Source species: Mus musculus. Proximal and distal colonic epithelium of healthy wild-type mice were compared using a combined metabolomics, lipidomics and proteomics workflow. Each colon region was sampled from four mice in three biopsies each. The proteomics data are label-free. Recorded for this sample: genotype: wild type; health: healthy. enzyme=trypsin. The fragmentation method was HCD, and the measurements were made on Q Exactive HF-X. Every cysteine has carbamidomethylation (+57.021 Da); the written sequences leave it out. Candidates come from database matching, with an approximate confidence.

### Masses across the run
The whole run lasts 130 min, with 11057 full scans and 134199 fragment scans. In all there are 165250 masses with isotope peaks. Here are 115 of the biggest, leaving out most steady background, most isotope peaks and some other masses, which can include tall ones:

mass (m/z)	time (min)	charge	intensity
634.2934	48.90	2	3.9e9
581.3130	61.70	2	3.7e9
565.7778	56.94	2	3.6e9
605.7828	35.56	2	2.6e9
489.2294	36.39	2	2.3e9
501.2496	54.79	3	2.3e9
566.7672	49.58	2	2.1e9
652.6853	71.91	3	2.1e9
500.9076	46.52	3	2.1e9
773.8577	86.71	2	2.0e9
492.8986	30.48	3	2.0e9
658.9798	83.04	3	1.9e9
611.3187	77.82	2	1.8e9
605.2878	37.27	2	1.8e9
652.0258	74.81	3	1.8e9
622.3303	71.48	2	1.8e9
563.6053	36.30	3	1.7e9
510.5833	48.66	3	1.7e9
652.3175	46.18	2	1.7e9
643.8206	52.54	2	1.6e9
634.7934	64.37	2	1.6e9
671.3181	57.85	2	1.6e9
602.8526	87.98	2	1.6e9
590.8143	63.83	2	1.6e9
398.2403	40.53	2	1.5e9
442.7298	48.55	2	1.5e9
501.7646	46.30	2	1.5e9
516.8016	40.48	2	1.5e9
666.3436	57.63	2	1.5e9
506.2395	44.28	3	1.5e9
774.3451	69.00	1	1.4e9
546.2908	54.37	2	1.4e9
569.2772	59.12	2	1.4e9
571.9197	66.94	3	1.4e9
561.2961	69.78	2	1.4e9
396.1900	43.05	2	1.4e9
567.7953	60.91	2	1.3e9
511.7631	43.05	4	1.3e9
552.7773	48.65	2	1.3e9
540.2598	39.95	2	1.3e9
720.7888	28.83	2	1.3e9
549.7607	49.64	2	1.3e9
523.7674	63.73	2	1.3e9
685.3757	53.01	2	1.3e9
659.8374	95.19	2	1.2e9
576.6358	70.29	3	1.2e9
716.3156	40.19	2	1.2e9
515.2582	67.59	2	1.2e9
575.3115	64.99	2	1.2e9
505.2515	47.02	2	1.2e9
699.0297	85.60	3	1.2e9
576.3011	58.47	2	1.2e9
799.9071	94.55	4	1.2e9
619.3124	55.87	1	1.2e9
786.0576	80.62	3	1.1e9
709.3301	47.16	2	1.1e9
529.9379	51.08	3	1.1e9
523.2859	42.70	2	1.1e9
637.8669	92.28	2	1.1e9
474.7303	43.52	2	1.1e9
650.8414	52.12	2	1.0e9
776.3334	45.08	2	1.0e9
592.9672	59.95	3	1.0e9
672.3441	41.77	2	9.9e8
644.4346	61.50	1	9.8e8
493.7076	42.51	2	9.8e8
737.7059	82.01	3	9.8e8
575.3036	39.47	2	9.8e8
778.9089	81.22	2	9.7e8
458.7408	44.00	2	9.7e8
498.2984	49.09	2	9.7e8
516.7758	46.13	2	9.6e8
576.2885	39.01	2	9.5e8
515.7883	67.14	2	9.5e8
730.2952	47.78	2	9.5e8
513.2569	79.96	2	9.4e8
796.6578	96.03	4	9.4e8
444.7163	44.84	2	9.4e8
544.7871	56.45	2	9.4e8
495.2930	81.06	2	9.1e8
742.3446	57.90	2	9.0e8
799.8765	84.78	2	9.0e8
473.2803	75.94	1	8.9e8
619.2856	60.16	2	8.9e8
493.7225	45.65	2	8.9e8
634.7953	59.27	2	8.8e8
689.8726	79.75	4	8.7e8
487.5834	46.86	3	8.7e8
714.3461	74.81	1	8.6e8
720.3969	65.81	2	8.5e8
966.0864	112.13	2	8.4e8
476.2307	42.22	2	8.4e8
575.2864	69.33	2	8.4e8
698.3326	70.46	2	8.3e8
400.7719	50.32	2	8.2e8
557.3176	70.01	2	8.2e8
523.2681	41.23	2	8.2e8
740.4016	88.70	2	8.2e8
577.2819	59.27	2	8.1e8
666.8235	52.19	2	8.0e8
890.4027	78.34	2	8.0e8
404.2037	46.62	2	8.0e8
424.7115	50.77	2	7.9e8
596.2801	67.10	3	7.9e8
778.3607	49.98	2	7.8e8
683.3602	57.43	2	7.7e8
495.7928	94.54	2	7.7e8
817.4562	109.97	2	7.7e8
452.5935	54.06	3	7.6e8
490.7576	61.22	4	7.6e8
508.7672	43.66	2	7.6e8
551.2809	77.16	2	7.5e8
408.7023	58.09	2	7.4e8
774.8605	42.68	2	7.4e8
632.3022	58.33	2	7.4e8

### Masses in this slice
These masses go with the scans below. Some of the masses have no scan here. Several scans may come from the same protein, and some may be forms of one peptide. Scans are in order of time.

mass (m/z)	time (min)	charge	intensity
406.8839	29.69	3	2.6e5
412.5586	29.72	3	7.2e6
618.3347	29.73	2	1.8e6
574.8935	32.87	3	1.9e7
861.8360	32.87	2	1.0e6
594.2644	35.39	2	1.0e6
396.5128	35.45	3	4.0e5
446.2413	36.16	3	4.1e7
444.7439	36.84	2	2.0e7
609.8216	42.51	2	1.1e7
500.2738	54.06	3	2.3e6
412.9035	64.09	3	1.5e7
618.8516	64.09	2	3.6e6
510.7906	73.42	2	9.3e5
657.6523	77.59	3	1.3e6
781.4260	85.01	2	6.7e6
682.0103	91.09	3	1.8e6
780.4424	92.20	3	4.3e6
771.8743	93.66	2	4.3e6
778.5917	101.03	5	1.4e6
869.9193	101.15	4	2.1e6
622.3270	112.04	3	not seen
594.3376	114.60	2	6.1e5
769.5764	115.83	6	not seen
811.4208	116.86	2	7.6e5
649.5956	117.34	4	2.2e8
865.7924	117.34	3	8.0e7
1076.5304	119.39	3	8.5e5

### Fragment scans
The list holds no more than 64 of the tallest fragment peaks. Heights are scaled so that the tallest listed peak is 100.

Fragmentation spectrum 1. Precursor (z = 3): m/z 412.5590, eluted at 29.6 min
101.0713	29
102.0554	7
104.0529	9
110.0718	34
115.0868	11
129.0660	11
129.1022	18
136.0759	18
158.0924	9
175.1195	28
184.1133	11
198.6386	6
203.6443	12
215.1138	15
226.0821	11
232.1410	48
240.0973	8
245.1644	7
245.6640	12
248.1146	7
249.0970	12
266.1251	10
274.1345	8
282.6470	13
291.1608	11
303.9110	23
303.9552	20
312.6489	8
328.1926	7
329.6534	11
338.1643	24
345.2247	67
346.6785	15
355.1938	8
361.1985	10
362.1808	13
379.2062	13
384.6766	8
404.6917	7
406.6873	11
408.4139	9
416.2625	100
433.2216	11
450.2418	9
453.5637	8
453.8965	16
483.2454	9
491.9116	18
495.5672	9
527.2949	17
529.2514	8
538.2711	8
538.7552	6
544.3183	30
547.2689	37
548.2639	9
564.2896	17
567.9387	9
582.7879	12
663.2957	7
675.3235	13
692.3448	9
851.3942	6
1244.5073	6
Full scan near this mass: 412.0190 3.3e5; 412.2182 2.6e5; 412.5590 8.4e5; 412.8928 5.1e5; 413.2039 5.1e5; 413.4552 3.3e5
Putative peptide: QHLANQQALGR
Match confidence: very strong, 99%
From: Laminin subunit beta-2 (Lamb2, Q61292)
Fragment ions: a1 101.07, imm(H) 110.07, y1-NH3 158.09, y1 175.12, y2-NH3 215.11, y2 232.14, b2-H2O 248.11, b2-NH3 249.10, b2 266.13, b5-NH3^2 274.13, b5^2 282.65, y3-NH3 328.19, b6-NH3^2 338.16, y3 345.22, b6^2 346.68, b3-H2O 361.20, b3-NH3 362.18, b3 379.21, y4 416.26, b4-NH3 433.22, b4 450.24, y5-NH3 527.29, y5 544.32, b5-NH3 547.27, b5 564.29, b6-NH3 675.32, b6 692.34

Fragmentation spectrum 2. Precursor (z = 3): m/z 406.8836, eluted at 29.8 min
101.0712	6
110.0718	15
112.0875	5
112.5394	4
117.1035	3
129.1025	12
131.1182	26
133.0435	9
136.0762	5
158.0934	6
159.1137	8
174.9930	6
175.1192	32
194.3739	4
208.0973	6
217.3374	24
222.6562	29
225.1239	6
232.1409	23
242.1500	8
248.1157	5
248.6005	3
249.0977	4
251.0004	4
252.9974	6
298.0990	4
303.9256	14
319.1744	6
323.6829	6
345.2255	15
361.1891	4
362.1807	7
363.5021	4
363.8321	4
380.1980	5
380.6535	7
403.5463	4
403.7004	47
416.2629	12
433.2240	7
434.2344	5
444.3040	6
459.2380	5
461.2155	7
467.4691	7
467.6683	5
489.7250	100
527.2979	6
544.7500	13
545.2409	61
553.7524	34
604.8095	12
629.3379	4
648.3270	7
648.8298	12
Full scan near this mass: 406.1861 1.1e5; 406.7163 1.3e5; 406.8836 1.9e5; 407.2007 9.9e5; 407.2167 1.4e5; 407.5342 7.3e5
Against scan 1, the neutral mass is about 17.03 Da lighter. The peaks in common include that scan's y1, y2, y3 and y4. Shifted by that mass: scan 1's b2 to 249.10, b3 to 362.18, b4 to 433.22.
Putative peptide: [Gln->pyro-Glu]-QHLANQQALGR
Match confidence: very strong, 99%
From: Laminin subunit beta-2 (Lamb2, Q61292)
Fragment ions: imm(Q) 101.07, imm(H) 110.07, imm(R-NH3) 112.09, y1-NH3 158.09, y1 175.12, y2 232.14, b2 249.10, y3 345.23, b3 362.18, y4 416.26, b4 433.22, y5-NH3 527.30

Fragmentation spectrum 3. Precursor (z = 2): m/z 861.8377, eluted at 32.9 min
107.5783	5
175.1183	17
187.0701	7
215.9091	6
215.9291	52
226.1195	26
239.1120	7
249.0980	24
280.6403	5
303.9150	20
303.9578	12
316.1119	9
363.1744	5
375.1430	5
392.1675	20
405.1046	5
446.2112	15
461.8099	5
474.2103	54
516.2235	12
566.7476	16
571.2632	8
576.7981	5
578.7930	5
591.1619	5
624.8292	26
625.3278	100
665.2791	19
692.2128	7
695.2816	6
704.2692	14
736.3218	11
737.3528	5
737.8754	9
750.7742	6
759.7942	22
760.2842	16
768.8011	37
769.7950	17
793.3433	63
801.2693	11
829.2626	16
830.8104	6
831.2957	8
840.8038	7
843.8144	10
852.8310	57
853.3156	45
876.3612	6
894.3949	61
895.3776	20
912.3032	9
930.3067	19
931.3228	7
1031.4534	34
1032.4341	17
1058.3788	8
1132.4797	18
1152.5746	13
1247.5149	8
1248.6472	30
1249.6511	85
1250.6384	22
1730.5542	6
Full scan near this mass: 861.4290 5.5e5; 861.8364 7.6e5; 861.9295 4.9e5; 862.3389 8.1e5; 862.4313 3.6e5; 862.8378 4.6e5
Putative peptide: ADECDTHTGACLGCR
Match confidence: very strong, 99%
From: Laminin subunit beta-2 (Lamb2, Q61292)
Fragment ions: y1 175.12, b2 187.07, TH internal 239.11, b3 316.11, y3-NH3 375.14, y3 392.17, DEC internal 405.10, y9^2 516.22, y10^2 566.75, b5 591.16, y5 665.28, b6 692.21, y12-H2O^2 695.28, y12^2 704.27, y6 736.32, y13-H2O^2 759.79, y13-NH3^2 760.28, y13^2 768.80, y7 793.34, b7 829.26, precursor-H2O^2 852.83, precursor-NH3^2 853.32, y8-H2O 876.36, y8 894.39, b8-H2O 912.30, b8 930.31, y9 1031.45, b10 1058.38, y10 1132.48, y11 1247.51

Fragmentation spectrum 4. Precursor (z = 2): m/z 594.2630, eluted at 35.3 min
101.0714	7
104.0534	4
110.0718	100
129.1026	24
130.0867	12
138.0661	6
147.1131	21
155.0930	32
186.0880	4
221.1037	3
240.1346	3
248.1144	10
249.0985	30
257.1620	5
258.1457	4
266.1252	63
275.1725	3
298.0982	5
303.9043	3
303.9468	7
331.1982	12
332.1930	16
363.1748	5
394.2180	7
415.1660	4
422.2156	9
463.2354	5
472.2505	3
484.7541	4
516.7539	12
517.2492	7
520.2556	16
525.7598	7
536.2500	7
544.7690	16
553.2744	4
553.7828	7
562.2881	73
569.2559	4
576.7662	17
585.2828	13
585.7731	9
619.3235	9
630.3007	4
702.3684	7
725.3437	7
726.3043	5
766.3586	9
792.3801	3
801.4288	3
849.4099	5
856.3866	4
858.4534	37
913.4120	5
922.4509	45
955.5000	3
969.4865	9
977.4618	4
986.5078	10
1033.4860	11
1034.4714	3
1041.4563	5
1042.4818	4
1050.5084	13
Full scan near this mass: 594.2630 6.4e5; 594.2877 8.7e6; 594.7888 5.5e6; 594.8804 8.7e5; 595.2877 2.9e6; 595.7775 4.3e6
Putative peptide: CHEEGLMPSK
Match confidence: strong, 90%
From: Laminin subunit beta-2 (Lamb2, Q61292)
Fragment ions: imm(M) 104.05, imm(H) 110.07, y1-H2O 129.10, y1-NH3 130.09, y1 147.11, b2 298.10, y3 331.20

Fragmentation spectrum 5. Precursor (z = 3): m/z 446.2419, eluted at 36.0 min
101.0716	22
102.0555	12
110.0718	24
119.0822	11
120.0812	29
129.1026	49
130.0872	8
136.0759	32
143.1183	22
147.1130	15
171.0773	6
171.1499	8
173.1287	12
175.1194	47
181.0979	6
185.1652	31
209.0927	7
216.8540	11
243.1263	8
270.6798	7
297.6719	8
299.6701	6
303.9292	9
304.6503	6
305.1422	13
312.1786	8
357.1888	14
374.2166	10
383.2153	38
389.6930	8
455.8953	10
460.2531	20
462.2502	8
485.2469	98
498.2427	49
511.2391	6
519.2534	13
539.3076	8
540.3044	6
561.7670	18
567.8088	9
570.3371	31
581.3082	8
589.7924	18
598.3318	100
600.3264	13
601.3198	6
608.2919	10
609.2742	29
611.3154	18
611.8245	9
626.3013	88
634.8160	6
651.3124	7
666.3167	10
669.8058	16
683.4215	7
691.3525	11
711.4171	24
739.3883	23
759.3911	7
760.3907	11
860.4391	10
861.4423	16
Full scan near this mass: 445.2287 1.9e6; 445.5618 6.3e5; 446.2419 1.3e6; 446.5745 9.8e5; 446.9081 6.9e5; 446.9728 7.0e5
Putative peptide: RAEQLLQDAHR
Match confidence: very strong, 99%
From: Laminin subunit beta-2 (Lamb2, Q61292)
Fragment ions: imm(Q) 101.07, imm(E) 102.06, imm(H) 110.07, y1 175.12, b4^2 243.13, b5^2 299.67, y5-H2O^2 304.65, y5-NH3^2 305.14, y2 312.18, b3 357.19, y3 383.22, b4 485.25, y4 498.24, a5 570.34, b5-NH3 581.31, b5 598.33, y5-H2O 608.29, y5-NH3 609.27, y5 626.30, a6 683.42, b6 711.42, y6 739.39

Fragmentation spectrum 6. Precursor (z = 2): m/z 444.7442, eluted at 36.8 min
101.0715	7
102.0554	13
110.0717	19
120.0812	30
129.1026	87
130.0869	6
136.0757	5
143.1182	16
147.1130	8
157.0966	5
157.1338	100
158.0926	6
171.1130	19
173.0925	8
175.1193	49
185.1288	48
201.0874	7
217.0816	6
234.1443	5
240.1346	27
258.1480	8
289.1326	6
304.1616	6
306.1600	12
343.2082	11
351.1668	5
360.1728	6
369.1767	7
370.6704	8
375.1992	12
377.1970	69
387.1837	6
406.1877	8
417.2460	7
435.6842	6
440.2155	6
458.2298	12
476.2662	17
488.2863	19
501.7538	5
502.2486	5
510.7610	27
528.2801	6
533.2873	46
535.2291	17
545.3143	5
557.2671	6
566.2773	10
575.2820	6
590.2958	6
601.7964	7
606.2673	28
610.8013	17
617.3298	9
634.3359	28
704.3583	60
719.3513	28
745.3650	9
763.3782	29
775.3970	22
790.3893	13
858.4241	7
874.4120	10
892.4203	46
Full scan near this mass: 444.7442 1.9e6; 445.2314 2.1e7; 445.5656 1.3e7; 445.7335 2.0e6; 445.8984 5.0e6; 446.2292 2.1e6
Putative peptide: LASEIAER
Match confidence: very strong, 99%
From: Laminin subunit beta-2 (Lamb2, Q61292)
Fragment ions: imm(E) 102.06, a2 157.13, y1-NH3 158.09, y1 175.12, b2 185.13, y2 304.16, y3 375.20, y4 488.29, y5 617.33, y6 704.36, y7 775.40
Probably co-isolated: LAEKEETGVAMR [z=3] - y2 306.16, y3 377.20, y4 476.27, y5 533.29, y6 634.34, y7 763.38, b8 858.42, y8 892.42

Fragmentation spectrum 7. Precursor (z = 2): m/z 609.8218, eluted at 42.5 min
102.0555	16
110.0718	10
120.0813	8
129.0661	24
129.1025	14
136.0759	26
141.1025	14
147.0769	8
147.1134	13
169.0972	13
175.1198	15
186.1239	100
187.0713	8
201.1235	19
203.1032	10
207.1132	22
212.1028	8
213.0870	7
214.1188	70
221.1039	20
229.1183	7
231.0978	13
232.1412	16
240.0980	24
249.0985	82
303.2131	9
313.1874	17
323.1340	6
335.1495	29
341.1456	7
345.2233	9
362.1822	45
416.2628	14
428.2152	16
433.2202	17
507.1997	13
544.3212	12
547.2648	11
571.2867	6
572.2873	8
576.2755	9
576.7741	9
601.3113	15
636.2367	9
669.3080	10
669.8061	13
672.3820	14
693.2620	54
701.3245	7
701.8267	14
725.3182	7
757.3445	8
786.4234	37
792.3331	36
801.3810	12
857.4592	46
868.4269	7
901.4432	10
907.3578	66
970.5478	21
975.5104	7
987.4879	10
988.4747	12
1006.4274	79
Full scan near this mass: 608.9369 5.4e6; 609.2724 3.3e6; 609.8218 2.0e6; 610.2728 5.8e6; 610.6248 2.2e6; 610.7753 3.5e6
The same neutral mass as scan 2, at another charge, but 13 min later. Shared peaks include scan 2's b2, b3, b4, y1, y2, y3 and y4.
Putative peptide: [Gln->pyro-Glu]-QHLANQQALGR
Match confidence: very strong, 99%
From: Laminin subunit beta-2 (Lamb2, Q61292)
Fragment ions: imm(H) 110.07, y1 175.12, a2 221.10, y2 232.14, b2 249.10, y3 345.22, b3 362.18, y4 416.26, b4 433.22, y5 544.32, b5 547.26, precursor-NH3^2 601.31, y6 672.38, y7 786.42, y8 857.46, y9 970.55
Probably co-isolated: NVVDVGEGDCR [z=2] - b2 214.12, b3 313.19, y2 335.15, b4 428.22, y4 507.20, y6 693.26, y7 792.33, y8 907.36, y9 1006.43

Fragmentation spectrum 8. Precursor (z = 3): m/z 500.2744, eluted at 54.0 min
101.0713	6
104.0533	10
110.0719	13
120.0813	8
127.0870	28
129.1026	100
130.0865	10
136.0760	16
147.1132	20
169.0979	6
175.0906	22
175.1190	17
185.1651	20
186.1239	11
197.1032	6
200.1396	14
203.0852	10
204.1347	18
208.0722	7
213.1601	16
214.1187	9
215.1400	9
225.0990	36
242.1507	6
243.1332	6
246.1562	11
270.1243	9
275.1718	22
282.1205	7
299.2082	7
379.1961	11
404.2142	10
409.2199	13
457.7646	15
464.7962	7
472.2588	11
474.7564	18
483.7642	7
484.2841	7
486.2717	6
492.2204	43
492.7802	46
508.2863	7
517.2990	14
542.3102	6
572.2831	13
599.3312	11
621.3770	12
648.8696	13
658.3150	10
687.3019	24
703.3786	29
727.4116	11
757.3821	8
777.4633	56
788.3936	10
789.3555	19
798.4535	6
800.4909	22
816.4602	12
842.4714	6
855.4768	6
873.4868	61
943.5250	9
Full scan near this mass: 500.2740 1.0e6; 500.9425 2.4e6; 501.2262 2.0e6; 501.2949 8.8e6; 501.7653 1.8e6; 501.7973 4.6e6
Putative peptide: AMVNLQIQKDNPK
Match confidence: strong, 90%
From: CDGSH iron-sulfur domain-containing protein 1 (Cisd1, Q91WS0)
Fragment ions: imm(Q) 101.07, imm(M) 104.05, y1-H2O 129.10, y1-NH3 130.09, y1 147.11, a2 175.09, b2 203.09, y9^2 542.31, y10^2 599.33, y11^2 648.87, y7 842.47

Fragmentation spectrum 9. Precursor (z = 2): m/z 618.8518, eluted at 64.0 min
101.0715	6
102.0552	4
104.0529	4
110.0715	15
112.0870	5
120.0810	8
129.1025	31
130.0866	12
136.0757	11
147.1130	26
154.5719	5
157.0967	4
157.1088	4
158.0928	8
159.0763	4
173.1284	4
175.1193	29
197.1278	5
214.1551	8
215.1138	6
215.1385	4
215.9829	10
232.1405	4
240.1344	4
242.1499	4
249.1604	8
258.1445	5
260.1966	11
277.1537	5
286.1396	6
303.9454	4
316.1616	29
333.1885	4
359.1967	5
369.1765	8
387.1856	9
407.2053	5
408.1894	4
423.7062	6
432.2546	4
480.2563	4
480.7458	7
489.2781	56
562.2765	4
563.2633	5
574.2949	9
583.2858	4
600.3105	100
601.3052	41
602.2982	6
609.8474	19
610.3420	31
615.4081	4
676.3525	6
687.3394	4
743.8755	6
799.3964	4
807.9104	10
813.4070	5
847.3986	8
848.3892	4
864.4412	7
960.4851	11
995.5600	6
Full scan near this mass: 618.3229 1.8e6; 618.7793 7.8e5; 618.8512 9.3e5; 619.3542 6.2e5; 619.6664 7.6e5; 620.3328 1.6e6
Putative peptide: QLDQHLEILK
Match confidence: strong, 90%
From: Laminin subunit beta-2 (Lamb2, Q61292)
Fragment ions: a1 101.07, imm(E) 102.06, imm(H) 110.07, y1-H2O 129.10, y1-NH3 130.09, y1 147.11, a2 214.16, b2 242.15, y2 260.20, b7-H2O^2 423.71, y7-NH3^2 432.25, b8-H2O^2 480.26, b8-NH3^2 480.75, y8-H2O^2 489.28, precursor-H2O^2 609.85, precursor-NH3^2 610.34, y5 615.41, b7-NH3 847.40, b8-NH3 960.49, y8 995.56

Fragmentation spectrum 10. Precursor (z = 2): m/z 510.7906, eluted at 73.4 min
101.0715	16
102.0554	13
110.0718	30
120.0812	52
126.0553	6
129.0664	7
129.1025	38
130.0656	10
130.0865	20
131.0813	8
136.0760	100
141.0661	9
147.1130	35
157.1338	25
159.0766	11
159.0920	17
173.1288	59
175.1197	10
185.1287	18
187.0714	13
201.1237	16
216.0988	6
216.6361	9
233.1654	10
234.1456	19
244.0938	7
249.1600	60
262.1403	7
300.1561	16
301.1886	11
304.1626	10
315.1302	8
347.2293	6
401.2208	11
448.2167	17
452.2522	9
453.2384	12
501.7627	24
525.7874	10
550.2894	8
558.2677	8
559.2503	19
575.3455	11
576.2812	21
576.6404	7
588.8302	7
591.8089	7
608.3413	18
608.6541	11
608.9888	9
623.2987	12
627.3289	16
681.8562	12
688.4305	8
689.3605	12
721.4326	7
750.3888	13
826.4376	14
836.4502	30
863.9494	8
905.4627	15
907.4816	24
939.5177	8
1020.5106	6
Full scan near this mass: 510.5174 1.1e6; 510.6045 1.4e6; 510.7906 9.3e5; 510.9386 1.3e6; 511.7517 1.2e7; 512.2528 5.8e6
Putative peptide: IADLGVASFK
Match confidence: very strong, 99%
From: Receptor-interacting serine/threonine-protein kinase 1 (Ripk1, Q60855)
Fragment ions: imm(F) 120.08, y1-H2O 129.10, y1-NH3 130.09, y1 147.11, a2 157.13, b2 185.13, b3 300.16, y4 452.25, y6 608.34, y7 721.43, y8 836.45, y9 907.48

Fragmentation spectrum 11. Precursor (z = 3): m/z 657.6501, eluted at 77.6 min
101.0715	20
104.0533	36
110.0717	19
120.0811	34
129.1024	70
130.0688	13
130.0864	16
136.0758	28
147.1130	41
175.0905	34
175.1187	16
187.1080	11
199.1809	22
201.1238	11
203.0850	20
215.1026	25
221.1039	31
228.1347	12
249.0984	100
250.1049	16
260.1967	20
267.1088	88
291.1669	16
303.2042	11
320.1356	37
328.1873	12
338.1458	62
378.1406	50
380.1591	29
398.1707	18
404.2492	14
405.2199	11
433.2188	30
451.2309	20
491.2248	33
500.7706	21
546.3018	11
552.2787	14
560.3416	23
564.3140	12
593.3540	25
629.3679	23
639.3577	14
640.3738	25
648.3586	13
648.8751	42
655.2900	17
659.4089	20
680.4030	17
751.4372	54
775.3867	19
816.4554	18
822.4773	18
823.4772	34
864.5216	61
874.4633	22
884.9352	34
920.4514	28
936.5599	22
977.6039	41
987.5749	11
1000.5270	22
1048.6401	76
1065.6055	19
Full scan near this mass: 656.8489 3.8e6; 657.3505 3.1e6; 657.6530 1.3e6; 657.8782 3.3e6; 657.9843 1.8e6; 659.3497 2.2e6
Putative peptide: MASSDLLEKTDLDSGGFGK
Match confidence: weak, 60%
From: Receptor-interacting serine/threonine-protein kinase 1 (Ripk1, Q60855), if the peptide is right
Fragment ions: imm(M) 104.05, imm(F) 120.08, y1-H2O 129.10, y1-NH3 130.09, y1 147.11, a2 175.09, y2-NH3 187.11, b2 203.09, y6 552.28, y17^2 884.94, y18^2 920.45
Probably co-isolated: EHALLAYTLGVK [z=2] - b2 267.11, y3 303.20, b3 338.15, b4 451.23, b5 564.31, y6 680.40, y7 751.44, y8 864.52, y9 977.60, y10 1048.64

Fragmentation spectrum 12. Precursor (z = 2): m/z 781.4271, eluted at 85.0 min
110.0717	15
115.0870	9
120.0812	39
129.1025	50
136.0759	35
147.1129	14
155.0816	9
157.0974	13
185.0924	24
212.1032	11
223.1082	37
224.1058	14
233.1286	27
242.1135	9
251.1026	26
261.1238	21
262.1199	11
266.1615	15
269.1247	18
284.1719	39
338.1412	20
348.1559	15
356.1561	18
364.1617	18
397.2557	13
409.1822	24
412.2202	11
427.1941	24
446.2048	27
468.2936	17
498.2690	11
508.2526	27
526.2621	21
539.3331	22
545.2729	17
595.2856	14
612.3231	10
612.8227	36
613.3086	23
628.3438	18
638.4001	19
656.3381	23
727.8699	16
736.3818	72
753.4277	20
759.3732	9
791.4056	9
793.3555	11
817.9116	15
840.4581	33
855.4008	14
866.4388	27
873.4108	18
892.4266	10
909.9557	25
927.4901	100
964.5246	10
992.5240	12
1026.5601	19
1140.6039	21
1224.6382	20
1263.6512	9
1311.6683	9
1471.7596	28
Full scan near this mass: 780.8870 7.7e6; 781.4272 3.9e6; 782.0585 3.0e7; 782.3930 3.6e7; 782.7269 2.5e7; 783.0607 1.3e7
Putative peptide: GLKDGVILCTLMNK
Match confidence: weak, 60%
From: Calponin-2 (Cnn2, Q08093), if the peptide is right
Fragment ions: y1-H2O 129.10, y1 147.11, y8 992.52, y11 1263.65
Probably co-isolated: GGPGSAVSPYPSFNVSSDVAALHK [z=3] - b3 212.10, b4 269.12, y2 284.17, b5 356.16, y3 397.26, b6 427.19, y4 468.29, b7 526.26, y5 539.33, y6 638.40, y7 753.43, y8 840.46, b10 873.41, y9 927.49, y10 1026.56, y11 1140.60, y14 1471.76

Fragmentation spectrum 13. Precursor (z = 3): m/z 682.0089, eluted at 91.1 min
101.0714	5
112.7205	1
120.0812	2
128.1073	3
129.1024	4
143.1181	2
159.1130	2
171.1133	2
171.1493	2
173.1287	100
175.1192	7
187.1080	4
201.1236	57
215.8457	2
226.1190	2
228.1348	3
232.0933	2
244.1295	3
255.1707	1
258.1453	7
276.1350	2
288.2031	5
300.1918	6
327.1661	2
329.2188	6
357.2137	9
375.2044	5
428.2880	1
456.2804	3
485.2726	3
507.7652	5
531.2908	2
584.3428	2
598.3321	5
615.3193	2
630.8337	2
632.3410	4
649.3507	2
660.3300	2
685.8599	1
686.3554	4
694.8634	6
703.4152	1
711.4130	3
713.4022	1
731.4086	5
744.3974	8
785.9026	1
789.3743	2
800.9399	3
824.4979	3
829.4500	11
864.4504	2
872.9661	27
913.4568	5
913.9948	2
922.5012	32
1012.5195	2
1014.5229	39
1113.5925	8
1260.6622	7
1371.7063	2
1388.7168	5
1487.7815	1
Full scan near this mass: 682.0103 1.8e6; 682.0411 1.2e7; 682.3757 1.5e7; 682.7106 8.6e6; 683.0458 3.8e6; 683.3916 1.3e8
Putative peptide: SGSLECITALVGSGAHTDLR
Match confidence: strong, 90%
From: Ankyrin repeat domain-containing protein 10 (Ankrd10, Q99LW0)
Fragment ions: y1 175.12, b3 232.09, y4-NH3^2 244.13, y2 288.20, b4-H2O 327.17, y13^2 649.35, y15^2 785.90, y9 913.46, y10 1012.52

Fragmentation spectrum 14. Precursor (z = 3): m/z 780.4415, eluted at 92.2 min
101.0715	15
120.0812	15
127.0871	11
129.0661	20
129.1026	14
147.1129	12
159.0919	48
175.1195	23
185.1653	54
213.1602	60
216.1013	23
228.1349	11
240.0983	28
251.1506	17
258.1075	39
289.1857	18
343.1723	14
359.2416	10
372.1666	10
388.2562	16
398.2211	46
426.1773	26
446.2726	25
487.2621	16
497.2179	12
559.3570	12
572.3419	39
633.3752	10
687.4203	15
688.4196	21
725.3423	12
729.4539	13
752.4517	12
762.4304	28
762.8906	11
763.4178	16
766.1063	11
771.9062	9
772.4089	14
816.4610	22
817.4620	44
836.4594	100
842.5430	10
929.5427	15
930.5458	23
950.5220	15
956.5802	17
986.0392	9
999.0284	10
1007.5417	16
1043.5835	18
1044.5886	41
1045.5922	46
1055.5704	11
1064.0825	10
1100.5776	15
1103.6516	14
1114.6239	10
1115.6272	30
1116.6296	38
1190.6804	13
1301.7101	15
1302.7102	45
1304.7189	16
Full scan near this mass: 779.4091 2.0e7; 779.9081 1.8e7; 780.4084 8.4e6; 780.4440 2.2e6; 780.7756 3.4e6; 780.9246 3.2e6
Putative peptide: LVINGK[Carbamyl]PITIFQERDPTNIK
Match confidence: weak, 40%
From: Glyceraldehyde-3-phosphate dehydrogenase (Gapdh, P16858), if the peptide is right
Fragment ions: imm(Q) 101.07, imm(F) 120.08, y1-H2O 129.10, y1 147.11, a2 185.17, b2 213.16, NGK[Carbamyl] internal 343.17, y5 572.34, y14^2 836.46, y16^2 950.52, y17-NH3^2 999.03, y17^2 1007.54, y18-NH3^2 1055.57, y18^2 1064.08, y9 1100.58

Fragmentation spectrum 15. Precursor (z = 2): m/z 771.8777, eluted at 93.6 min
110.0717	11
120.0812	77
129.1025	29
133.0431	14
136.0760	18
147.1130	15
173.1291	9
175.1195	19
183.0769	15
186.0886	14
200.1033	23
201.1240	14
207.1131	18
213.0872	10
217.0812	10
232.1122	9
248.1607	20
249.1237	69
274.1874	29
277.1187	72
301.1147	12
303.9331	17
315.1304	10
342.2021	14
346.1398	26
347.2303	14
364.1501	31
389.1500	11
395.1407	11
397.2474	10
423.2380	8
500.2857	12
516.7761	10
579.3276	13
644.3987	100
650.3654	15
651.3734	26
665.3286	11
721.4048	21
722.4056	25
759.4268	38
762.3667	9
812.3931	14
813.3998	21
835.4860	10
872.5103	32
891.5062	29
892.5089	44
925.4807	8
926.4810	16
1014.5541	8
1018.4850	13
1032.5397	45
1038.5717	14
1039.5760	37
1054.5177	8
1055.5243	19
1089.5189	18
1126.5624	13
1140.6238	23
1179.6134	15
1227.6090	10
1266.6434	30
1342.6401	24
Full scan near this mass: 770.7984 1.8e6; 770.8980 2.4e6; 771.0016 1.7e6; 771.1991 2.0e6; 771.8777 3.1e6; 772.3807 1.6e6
Putative peptide: FESFCLDPSLVTK
Match confidence: very strong, 99%
From: Signal recognition particle subunit SRP68 (Srp68, Q8BMA6)
Fragment ions: imm(F) 120.08, y1-H2O 129.10, imm(C(cam)) 133.04, y1 147.11, SL-CO internal 173.13, SL internal 201.12, DP internal 213.09, ES internal 217.08, y2 248.16, a2 249.12, b2 277.12, b3-H2O 346.14, y3 347.23, b3 364.15, CLD internal 389.15, SFC internal 395.14, PSLV internal 397.25, y9^2 516.78, y6 644.40, y7 759.43, y8 872.51, y9 1032.54, y10 1179.61, y11 1266.64
Probably co-isolated: ANDTTFGLAAGVFTR [z=2] - y1 175.12, b2 186.09, b3 301.11, y3 423.24, y5 579.33, y6 650.37, y7 721.40, y9 891.51, y10 1038.57

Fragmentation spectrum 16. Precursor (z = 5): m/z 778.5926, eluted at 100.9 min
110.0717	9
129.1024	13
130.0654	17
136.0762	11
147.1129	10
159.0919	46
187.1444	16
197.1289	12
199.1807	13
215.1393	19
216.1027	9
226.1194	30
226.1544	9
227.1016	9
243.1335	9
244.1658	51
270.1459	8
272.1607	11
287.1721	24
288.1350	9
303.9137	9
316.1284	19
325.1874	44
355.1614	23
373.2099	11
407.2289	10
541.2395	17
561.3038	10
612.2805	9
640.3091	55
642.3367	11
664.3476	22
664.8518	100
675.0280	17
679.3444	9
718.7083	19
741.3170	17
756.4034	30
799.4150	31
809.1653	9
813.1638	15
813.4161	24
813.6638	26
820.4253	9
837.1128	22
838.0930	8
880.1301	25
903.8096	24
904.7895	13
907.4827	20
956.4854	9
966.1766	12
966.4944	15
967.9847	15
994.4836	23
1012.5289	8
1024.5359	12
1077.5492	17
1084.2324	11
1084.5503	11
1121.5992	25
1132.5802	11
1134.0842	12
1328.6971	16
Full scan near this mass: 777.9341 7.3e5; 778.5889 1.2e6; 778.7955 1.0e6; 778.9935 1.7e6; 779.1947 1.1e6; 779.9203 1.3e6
Putative peptide: WEPQVPEQWAELELMVQRPGPVSAHSPCGHVLPK
Match confidence: strong, 90%
From: Laminin subunit beta-2 (Lamb2, Q61292)
Fragment ions: imm(H) 110.07, y1-H2O 129.10, y1 147.11, imm(W) 159.09, y2-H2O 226.15, y2 244.17, a2 288.14, b2 316.13, PQV internal 325.19, EPQ internal 355.16, b4 541.24, PEQWA internal 612.28, b5 640.31, y19^3 675.03, PQVPEQ internal 679.34, y20^3 718.71, PEQWAE internal 741.32, y21^3 756.40, y22^3 799.42, y16^2 820.43, y23^3 837.11, y24^3 880.13, y25^3 903.81, y8 907.48, y20^2 1077.55

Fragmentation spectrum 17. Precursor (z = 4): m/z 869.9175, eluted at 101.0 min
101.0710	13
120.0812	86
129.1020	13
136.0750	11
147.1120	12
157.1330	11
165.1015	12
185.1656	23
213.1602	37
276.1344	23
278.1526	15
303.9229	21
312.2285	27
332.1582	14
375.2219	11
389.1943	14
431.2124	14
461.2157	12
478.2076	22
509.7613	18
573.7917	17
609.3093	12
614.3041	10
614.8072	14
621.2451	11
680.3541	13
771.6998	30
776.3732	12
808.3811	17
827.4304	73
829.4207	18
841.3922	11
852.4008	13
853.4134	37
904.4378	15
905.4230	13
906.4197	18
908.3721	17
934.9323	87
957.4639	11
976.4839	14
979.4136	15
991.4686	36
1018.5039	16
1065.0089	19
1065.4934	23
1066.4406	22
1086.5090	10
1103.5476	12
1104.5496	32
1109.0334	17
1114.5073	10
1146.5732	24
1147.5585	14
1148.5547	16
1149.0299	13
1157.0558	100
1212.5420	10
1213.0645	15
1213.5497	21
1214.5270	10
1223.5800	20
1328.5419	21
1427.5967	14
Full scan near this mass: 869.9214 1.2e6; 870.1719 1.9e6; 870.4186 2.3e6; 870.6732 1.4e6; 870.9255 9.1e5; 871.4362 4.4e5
Putative peptide: FRCPETLFPP[Oxidation]SFIGMESAGIHETTYNSIMK
Match confidence: very weak, 20%
Also possible: FRCPETLFP[Oxidation]PSFIGMESAGIHETTYNSIMK (very weak, 20%)
The fragments leave the site open.
Fragment ions, assuming the first: imm(F) 120.08, y1-H2O 129.10, imm(Y) 136.08, y1 147.11, y2 278.15, y14^2 776.37, b7 904.44, y16^2 906.42, y17^2 934.93, y8 957.46, y18^2 991.47, y19^2 1065.01, y9 1086.51, b9 1148.55, y22^2 1213.55, y10 1223.58

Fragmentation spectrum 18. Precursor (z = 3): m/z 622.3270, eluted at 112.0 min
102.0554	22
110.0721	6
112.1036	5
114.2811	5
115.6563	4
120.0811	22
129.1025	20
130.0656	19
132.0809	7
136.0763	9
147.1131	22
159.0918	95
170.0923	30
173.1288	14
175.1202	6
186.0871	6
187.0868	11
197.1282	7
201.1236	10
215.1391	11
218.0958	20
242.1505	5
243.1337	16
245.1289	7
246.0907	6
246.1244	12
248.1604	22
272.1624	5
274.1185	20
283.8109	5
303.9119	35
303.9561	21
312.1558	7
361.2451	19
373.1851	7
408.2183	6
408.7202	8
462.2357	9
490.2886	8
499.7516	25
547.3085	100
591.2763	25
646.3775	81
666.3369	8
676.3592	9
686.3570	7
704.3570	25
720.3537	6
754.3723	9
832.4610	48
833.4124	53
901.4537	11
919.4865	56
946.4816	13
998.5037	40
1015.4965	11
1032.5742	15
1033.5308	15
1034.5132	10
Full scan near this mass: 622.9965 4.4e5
Putative peptide: DKAFELELSWVGELTK
Match confidence: very strong, 99%
From: Proteasome subunit alpha type-3 (Psma3, O70435)
Fragment ions: imm(E) 102.06, imm(F) 120.08, y1-H2O 129.10, y1 147.11, imm(W) 159.09, LS-CO internal 173.13, LT-H2O internal 197.13, LS internal 201.12, LT internal 215.14, EL internal 243.13, SW-CO internal 246.12, y2 248.16, SW internal 274.12, y3 361.25, SWV internal 373.19, y7-NH3^2 408.22, b4 462.24, y4 490.29, y5 547.31, b5 591.28, y6 646.38, b6-H2O 686.36, b6 704.36, y7 832.46, b7 833.41, y8 919.49, b8 946.48, y9 1032.57, b9 1033.53

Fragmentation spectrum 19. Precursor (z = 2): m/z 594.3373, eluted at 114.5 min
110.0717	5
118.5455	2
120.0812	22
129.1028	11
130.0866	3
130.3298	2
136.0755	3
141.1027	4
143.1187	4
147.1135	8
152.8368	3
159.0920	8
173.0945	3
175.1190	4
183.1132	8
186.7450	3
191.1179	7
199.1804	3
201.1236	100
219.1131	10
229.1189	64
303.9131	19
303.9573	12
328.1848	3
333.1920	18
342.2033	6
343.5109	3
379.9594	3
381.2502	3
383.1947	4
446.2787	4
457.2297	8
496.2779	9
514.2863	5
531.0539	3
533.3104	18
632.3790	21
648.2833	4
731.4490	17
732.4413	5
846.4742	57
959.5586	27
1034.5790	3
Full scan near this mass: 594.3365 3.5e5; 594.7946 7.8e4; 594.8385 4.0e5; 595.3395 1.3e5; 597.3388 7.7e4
Putative peptide: DLIDVVSLWK
Match confidence: very strong, 99%
From: F-box only protein 6 (Fbxo6, Q9QZN4)
Fragment ions: y1-H2O 129.10, y1-NH3 130.09, y1 147.11, imm(W) 159.09, a2 201.12, b2 229.12, IDV internal 328.18, y2 333.19, b3 342.20, y3 446.28, b4 457.23, y4 533.31, y5 632.38, y6 731.45, y7 846.47, y8 959.56

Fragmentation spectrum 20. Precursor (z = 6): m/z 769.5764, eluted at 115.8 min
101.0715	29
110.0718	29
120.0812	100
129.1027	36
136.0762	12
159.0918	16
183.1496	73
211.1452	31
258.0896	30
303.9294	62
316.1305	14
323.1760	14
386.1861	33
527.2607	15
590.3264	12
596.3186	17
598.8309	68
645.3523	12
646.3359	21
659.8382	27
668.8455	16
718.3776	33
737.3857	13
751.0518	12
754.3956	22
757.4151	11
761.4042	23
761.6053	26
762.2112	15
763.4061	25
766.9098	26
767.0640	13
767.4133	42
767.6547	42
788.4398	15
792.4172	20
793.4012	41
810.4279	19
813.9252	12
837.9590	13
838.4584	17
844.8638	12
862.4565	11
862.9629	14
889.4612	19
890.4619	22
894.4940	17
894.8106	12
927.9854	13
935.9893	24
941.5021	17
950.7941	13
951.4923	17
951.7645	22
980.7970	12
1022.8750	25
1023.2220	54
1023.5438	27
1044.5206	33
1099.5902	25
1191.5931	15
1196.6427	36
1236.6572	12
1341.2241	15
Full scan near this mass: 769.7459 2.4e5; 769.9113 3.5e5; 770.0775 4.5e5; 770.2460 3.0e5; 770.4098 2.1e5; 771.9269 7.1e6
Putative peptide: QANLVHFPPGFQPIPCKPLFFDLALNHVAFPPLEDKLEQK
Match confidence: weak, 60%
From: Signal recognition particle subunit SRP68 (Srp68, Q8BMA6), if the peptide is right
Fragment ions: a1 101.07, imm(H) 110.07, imm(F) 120.08, y1-H2O 129.10, PI-CO internal 183.15, PI internal 211.15, PC internal 258.09, b6-H2O^2 323.18, PCK internal 386.19, PPGFQ internal 527.26, PIPCK internal 596.32, y10^2 598.83, b6-H2O 645.35, b6-NH3 646.34, b12-H2O^2 659.84, b12^2 668.85, y13^2 757.42, b7-H2O 792.42, b7-NH3 793.40, b7 810.43, b15-NH3^2 813.93, y7 889.46, b8-NH3 890.46, y23^3 894.49, y26^3 1022.88, b10-NH3 1044.52, y9 1099.59, b11-NH3 1191.59, y10 1196.64, y23^2 1341.22

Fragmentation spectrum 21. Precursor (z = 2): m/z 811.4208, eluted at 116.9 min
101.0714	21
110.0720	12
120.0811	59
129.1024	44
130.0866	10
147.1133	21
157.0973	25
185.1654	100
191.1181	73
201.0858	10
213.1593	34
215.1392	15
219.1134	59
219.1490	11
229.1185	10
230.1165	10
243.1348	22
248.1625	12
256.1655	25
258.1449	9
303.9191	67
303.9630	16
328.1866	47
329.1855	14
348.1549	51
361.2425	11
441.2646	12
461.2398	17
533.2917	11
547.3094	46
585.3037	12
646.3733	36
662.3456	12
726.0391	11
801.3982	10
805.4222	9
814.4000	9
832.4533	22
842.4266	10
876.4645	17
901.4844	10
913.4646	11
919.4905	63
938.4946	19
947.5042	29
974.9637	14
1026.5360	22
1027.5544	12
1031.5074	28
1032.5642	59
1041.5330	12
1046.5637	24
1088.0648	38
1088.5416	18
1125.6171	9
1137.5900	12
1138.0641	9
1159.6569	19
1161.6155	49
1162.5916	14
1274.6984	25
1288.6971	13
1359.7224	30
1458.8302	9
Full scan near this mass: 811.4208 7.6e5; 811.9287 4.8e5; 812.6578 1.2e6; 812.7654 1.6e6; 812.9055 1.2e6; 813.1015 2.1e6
Against scan 18, this peptide measures about 243.13 Da lighter. The peaks in common include scan 18's y1, y2, y3, y5, y6, y7, y8 and y9.
Putative peptide: AFELELSWVGELTK
Match confidence: strong, 90%
From: Proteasome subunit alpha type-3 (Psma3, O70435)
Fragment ions: imm(F) 120.08, y1-H2O 129.10, y1-NH3 130.09, y1 147.11, a2 191.12, b2 219.11, y2 248.16, b3 348.15, y3 361.24, b4 461.24, y5 547.31, y6 646.37, y7 832.45, y8-H2O 901.48, y8 919.49, y9 1032.56, y10 1161.62, y11 1274.70

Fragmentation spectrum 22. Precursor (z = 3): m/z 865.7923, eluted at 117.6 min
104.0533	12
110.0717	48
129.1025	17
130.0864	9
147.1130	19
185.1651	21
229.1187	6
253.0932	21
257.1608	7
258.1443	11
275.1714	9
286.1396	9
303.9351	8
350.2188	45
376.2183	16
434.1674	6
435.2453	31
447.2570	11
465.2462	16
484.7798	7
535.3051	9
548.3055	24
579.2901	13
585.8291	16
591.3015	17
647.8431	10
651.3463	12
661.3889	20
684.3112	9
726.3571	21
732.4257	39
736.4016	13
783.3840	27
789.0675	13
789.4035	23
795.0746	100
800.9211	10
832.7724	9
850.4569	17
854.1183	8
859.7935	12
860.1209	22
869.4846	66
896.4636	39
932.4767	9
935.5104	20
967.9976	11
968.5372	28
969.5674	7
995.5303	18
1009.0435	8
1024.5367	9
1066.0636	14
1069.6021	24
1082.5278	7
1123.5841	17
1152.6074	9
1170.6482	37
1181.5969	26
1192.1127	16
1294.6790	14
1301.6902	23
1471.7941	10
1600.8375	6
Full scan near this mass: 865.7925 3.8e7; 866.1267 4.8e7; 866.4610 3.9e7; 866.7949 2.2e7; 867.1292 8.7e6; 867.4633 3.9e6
Putative peptide: VIHDNFGIVEGLMTTVHAITATQK
Match confidence: very strong, 99%
From: Glyceraldehyde-3-phosphate dehydrogenase (Gapdh, P16858)
Fragment ions: imm(M) 104.05, imm(H) 110.07, y1-H2O 129.10, y1-NH3 130.09, y1 147.11, a2 185.17, VE internal 229.12, HD internal 253.09, y2-H2O 257.16, y2-NH3 258.14, y2 275.17, VEG internal 286.14, b3 350.22, y3 376.22, DNFG internal 434.17, y8^2 435.25, y4 447.26, b4 465.25, y9^2 484.78, y10^2 535.31, y5 548.31, b5 579.29, y11^2 585.83, b11^2 591.30, b12^2 647.84, y12^2 651.35, y6 661.39, b6 726.36, y7 732.43, y14^2 736.40, b7 783.38, y22^3 795.07, y15^2 800.92, y23^3 832.77, y16^2 850.46, precursor-H2O^3 859.79, precursor-NH3^3 860.12, y8 869.48, b8 896.46, b17^2 932.48, y18^2 935.51, b18^2 968.00, b9 995.53, y19^2 1009.04, b19^2 1024.54, y20^2 1066.06, y10 1069.60, y21^2 1123.58, y11 1170.65, b11 1181.60, y22^2 1192.11, b12 1294.68, y12 1301.69, y14 1471.79, y15 1600.84

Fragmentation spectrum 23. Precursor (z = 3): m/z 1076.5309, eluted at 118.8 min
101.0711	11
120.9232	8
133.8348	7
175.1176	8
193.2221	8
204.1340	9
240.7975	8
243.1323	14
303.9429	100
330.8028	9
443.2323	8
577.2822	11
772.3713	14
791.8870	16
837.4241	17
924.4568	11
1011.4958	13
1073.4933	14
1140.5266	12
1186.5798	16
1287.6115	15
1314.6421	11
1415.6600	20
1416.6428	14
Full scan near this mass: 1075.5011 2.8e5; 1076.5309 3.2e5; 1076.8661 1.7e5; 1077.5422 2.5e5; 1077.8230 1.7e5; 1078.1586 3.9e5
Putative peptide: RLEQW[Dioxidation]AQELQQTGVLGAFESSFLNMQGK
Match confidence: very weak, 35%
From: Laminin subunit beta-2 (Lamb2, Q61292), if the peptide is right
Fragment ions: imm(Q) 101.07, y2 204.13, LE internal 243.13, y5 577.28, b12^2 772.37, b13-H2O^2 791.89, y7 837.42, y8 924.46, y9 1011.50, b8 1073.49, y10 1140.53, b9 1186.58, y11 1287.61, b10 1314.64, y13 1415.66

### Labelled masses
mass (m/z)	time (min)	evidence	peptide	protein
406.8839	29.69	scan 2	[Gln->pyro-Glu]-QHLANQQALGR	Lamb2
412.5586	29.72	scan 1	QHLANQQALGR	Lamb2
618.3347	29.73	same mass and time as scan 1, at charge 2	QHLANQQALGR	Lamb2
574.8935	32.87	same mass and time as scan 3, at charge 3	ADECDTHTGACLGCR	Lamb2
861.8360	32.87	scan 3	ADECDTHTGACLGCR	Lamb2
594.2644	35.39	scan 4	CHEEGLMPSK	Lamb2
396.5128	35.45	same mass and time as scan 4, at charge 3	CHEEGLMPSK	Lamb2
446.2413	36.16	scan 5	RAEQLLQDAHR	Lamb2
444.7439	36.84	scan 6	LASEIAER	Lamb2
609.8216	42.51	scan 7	[Gln->pyro-Glu]-QHLANQQALGR	Lamb2
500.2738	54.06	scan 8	AMVNLQIQKDNPK	Cisd1
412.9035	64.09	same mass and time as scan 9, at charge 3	QLDQHLEILK	Lamb2
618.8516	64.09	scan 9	QLDQHLEILK	Lamb2
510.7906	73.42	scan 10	IADLGVASFK	Ripk1
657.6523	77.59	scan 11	MASSDLLEKTDLDSGGFGK (uncertain)	Ripk1, if the peptide is right
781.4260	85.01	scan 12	GLKDGVILCTLMNK (uncertain)	Cnn2, if the peptide is right
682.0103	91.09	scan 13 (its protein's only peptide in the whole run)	SGSLECITALVGSGAHTDLR	Ankrd10 (rests on one peptide)
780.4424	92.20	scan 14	LVINGK[Carbamyl]PITIFQERDPTNIK (only a guess)	Gapdh, if the peptide is right
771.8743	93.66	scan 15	FESFCLDPSLVTK	Srp68
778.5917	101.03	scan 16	WEPQVPEQWAELELMVQRPGPVSAHSPCGHVLPK	Lamb2
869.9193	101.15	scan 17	FRCPETLFPP[Oxidation]SFIGMESAGIHETTYNSIMK (only a guess)	-
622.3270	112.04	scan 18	DKAFELELSWVGELTK	Psma3
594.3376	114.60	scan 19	DLIDVVSLWK	Fbxo6
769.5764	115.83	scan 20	QANLVHFPPGFQPIPCKPLFFDLALNHVAFPPLEDKLEQK (uncertain)	Srp68, if the peptide is right
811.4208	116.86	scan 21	AFELELSWVGELTK	Psma3
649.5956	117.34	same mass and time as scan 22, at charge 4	VIHDNFGIVEGLMTTVHAITATQK	Gapdh
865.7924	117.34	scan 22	VIHDNFGIVEGLMTTVHAITATQK	Gapdh
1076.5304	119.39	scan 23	RLEQW[Dioxidation]AQELQQTGVLGAFESSFLNMQGK (only a guess)	Lamb2, if the peptide is right

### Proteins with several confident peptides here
- Scans 1, 2, 3, 4, 5, 6, 7, 9 and 16: 7 peptides of Laminin subunit beta-2 (Lamb2, Q61292). These scans cover residues 630-663, 750-759, 884-898, 1314-1323, 1383-1393, 1556-1563 and 1583-1593 of its 1799 residues. Scan 23 may belong here too.
- Scans 18 and 21: 2 peptides of Proteasome subunit alpha type-3 (Psma3, O70435). These scans cover residues 207-222 of its 255 residues.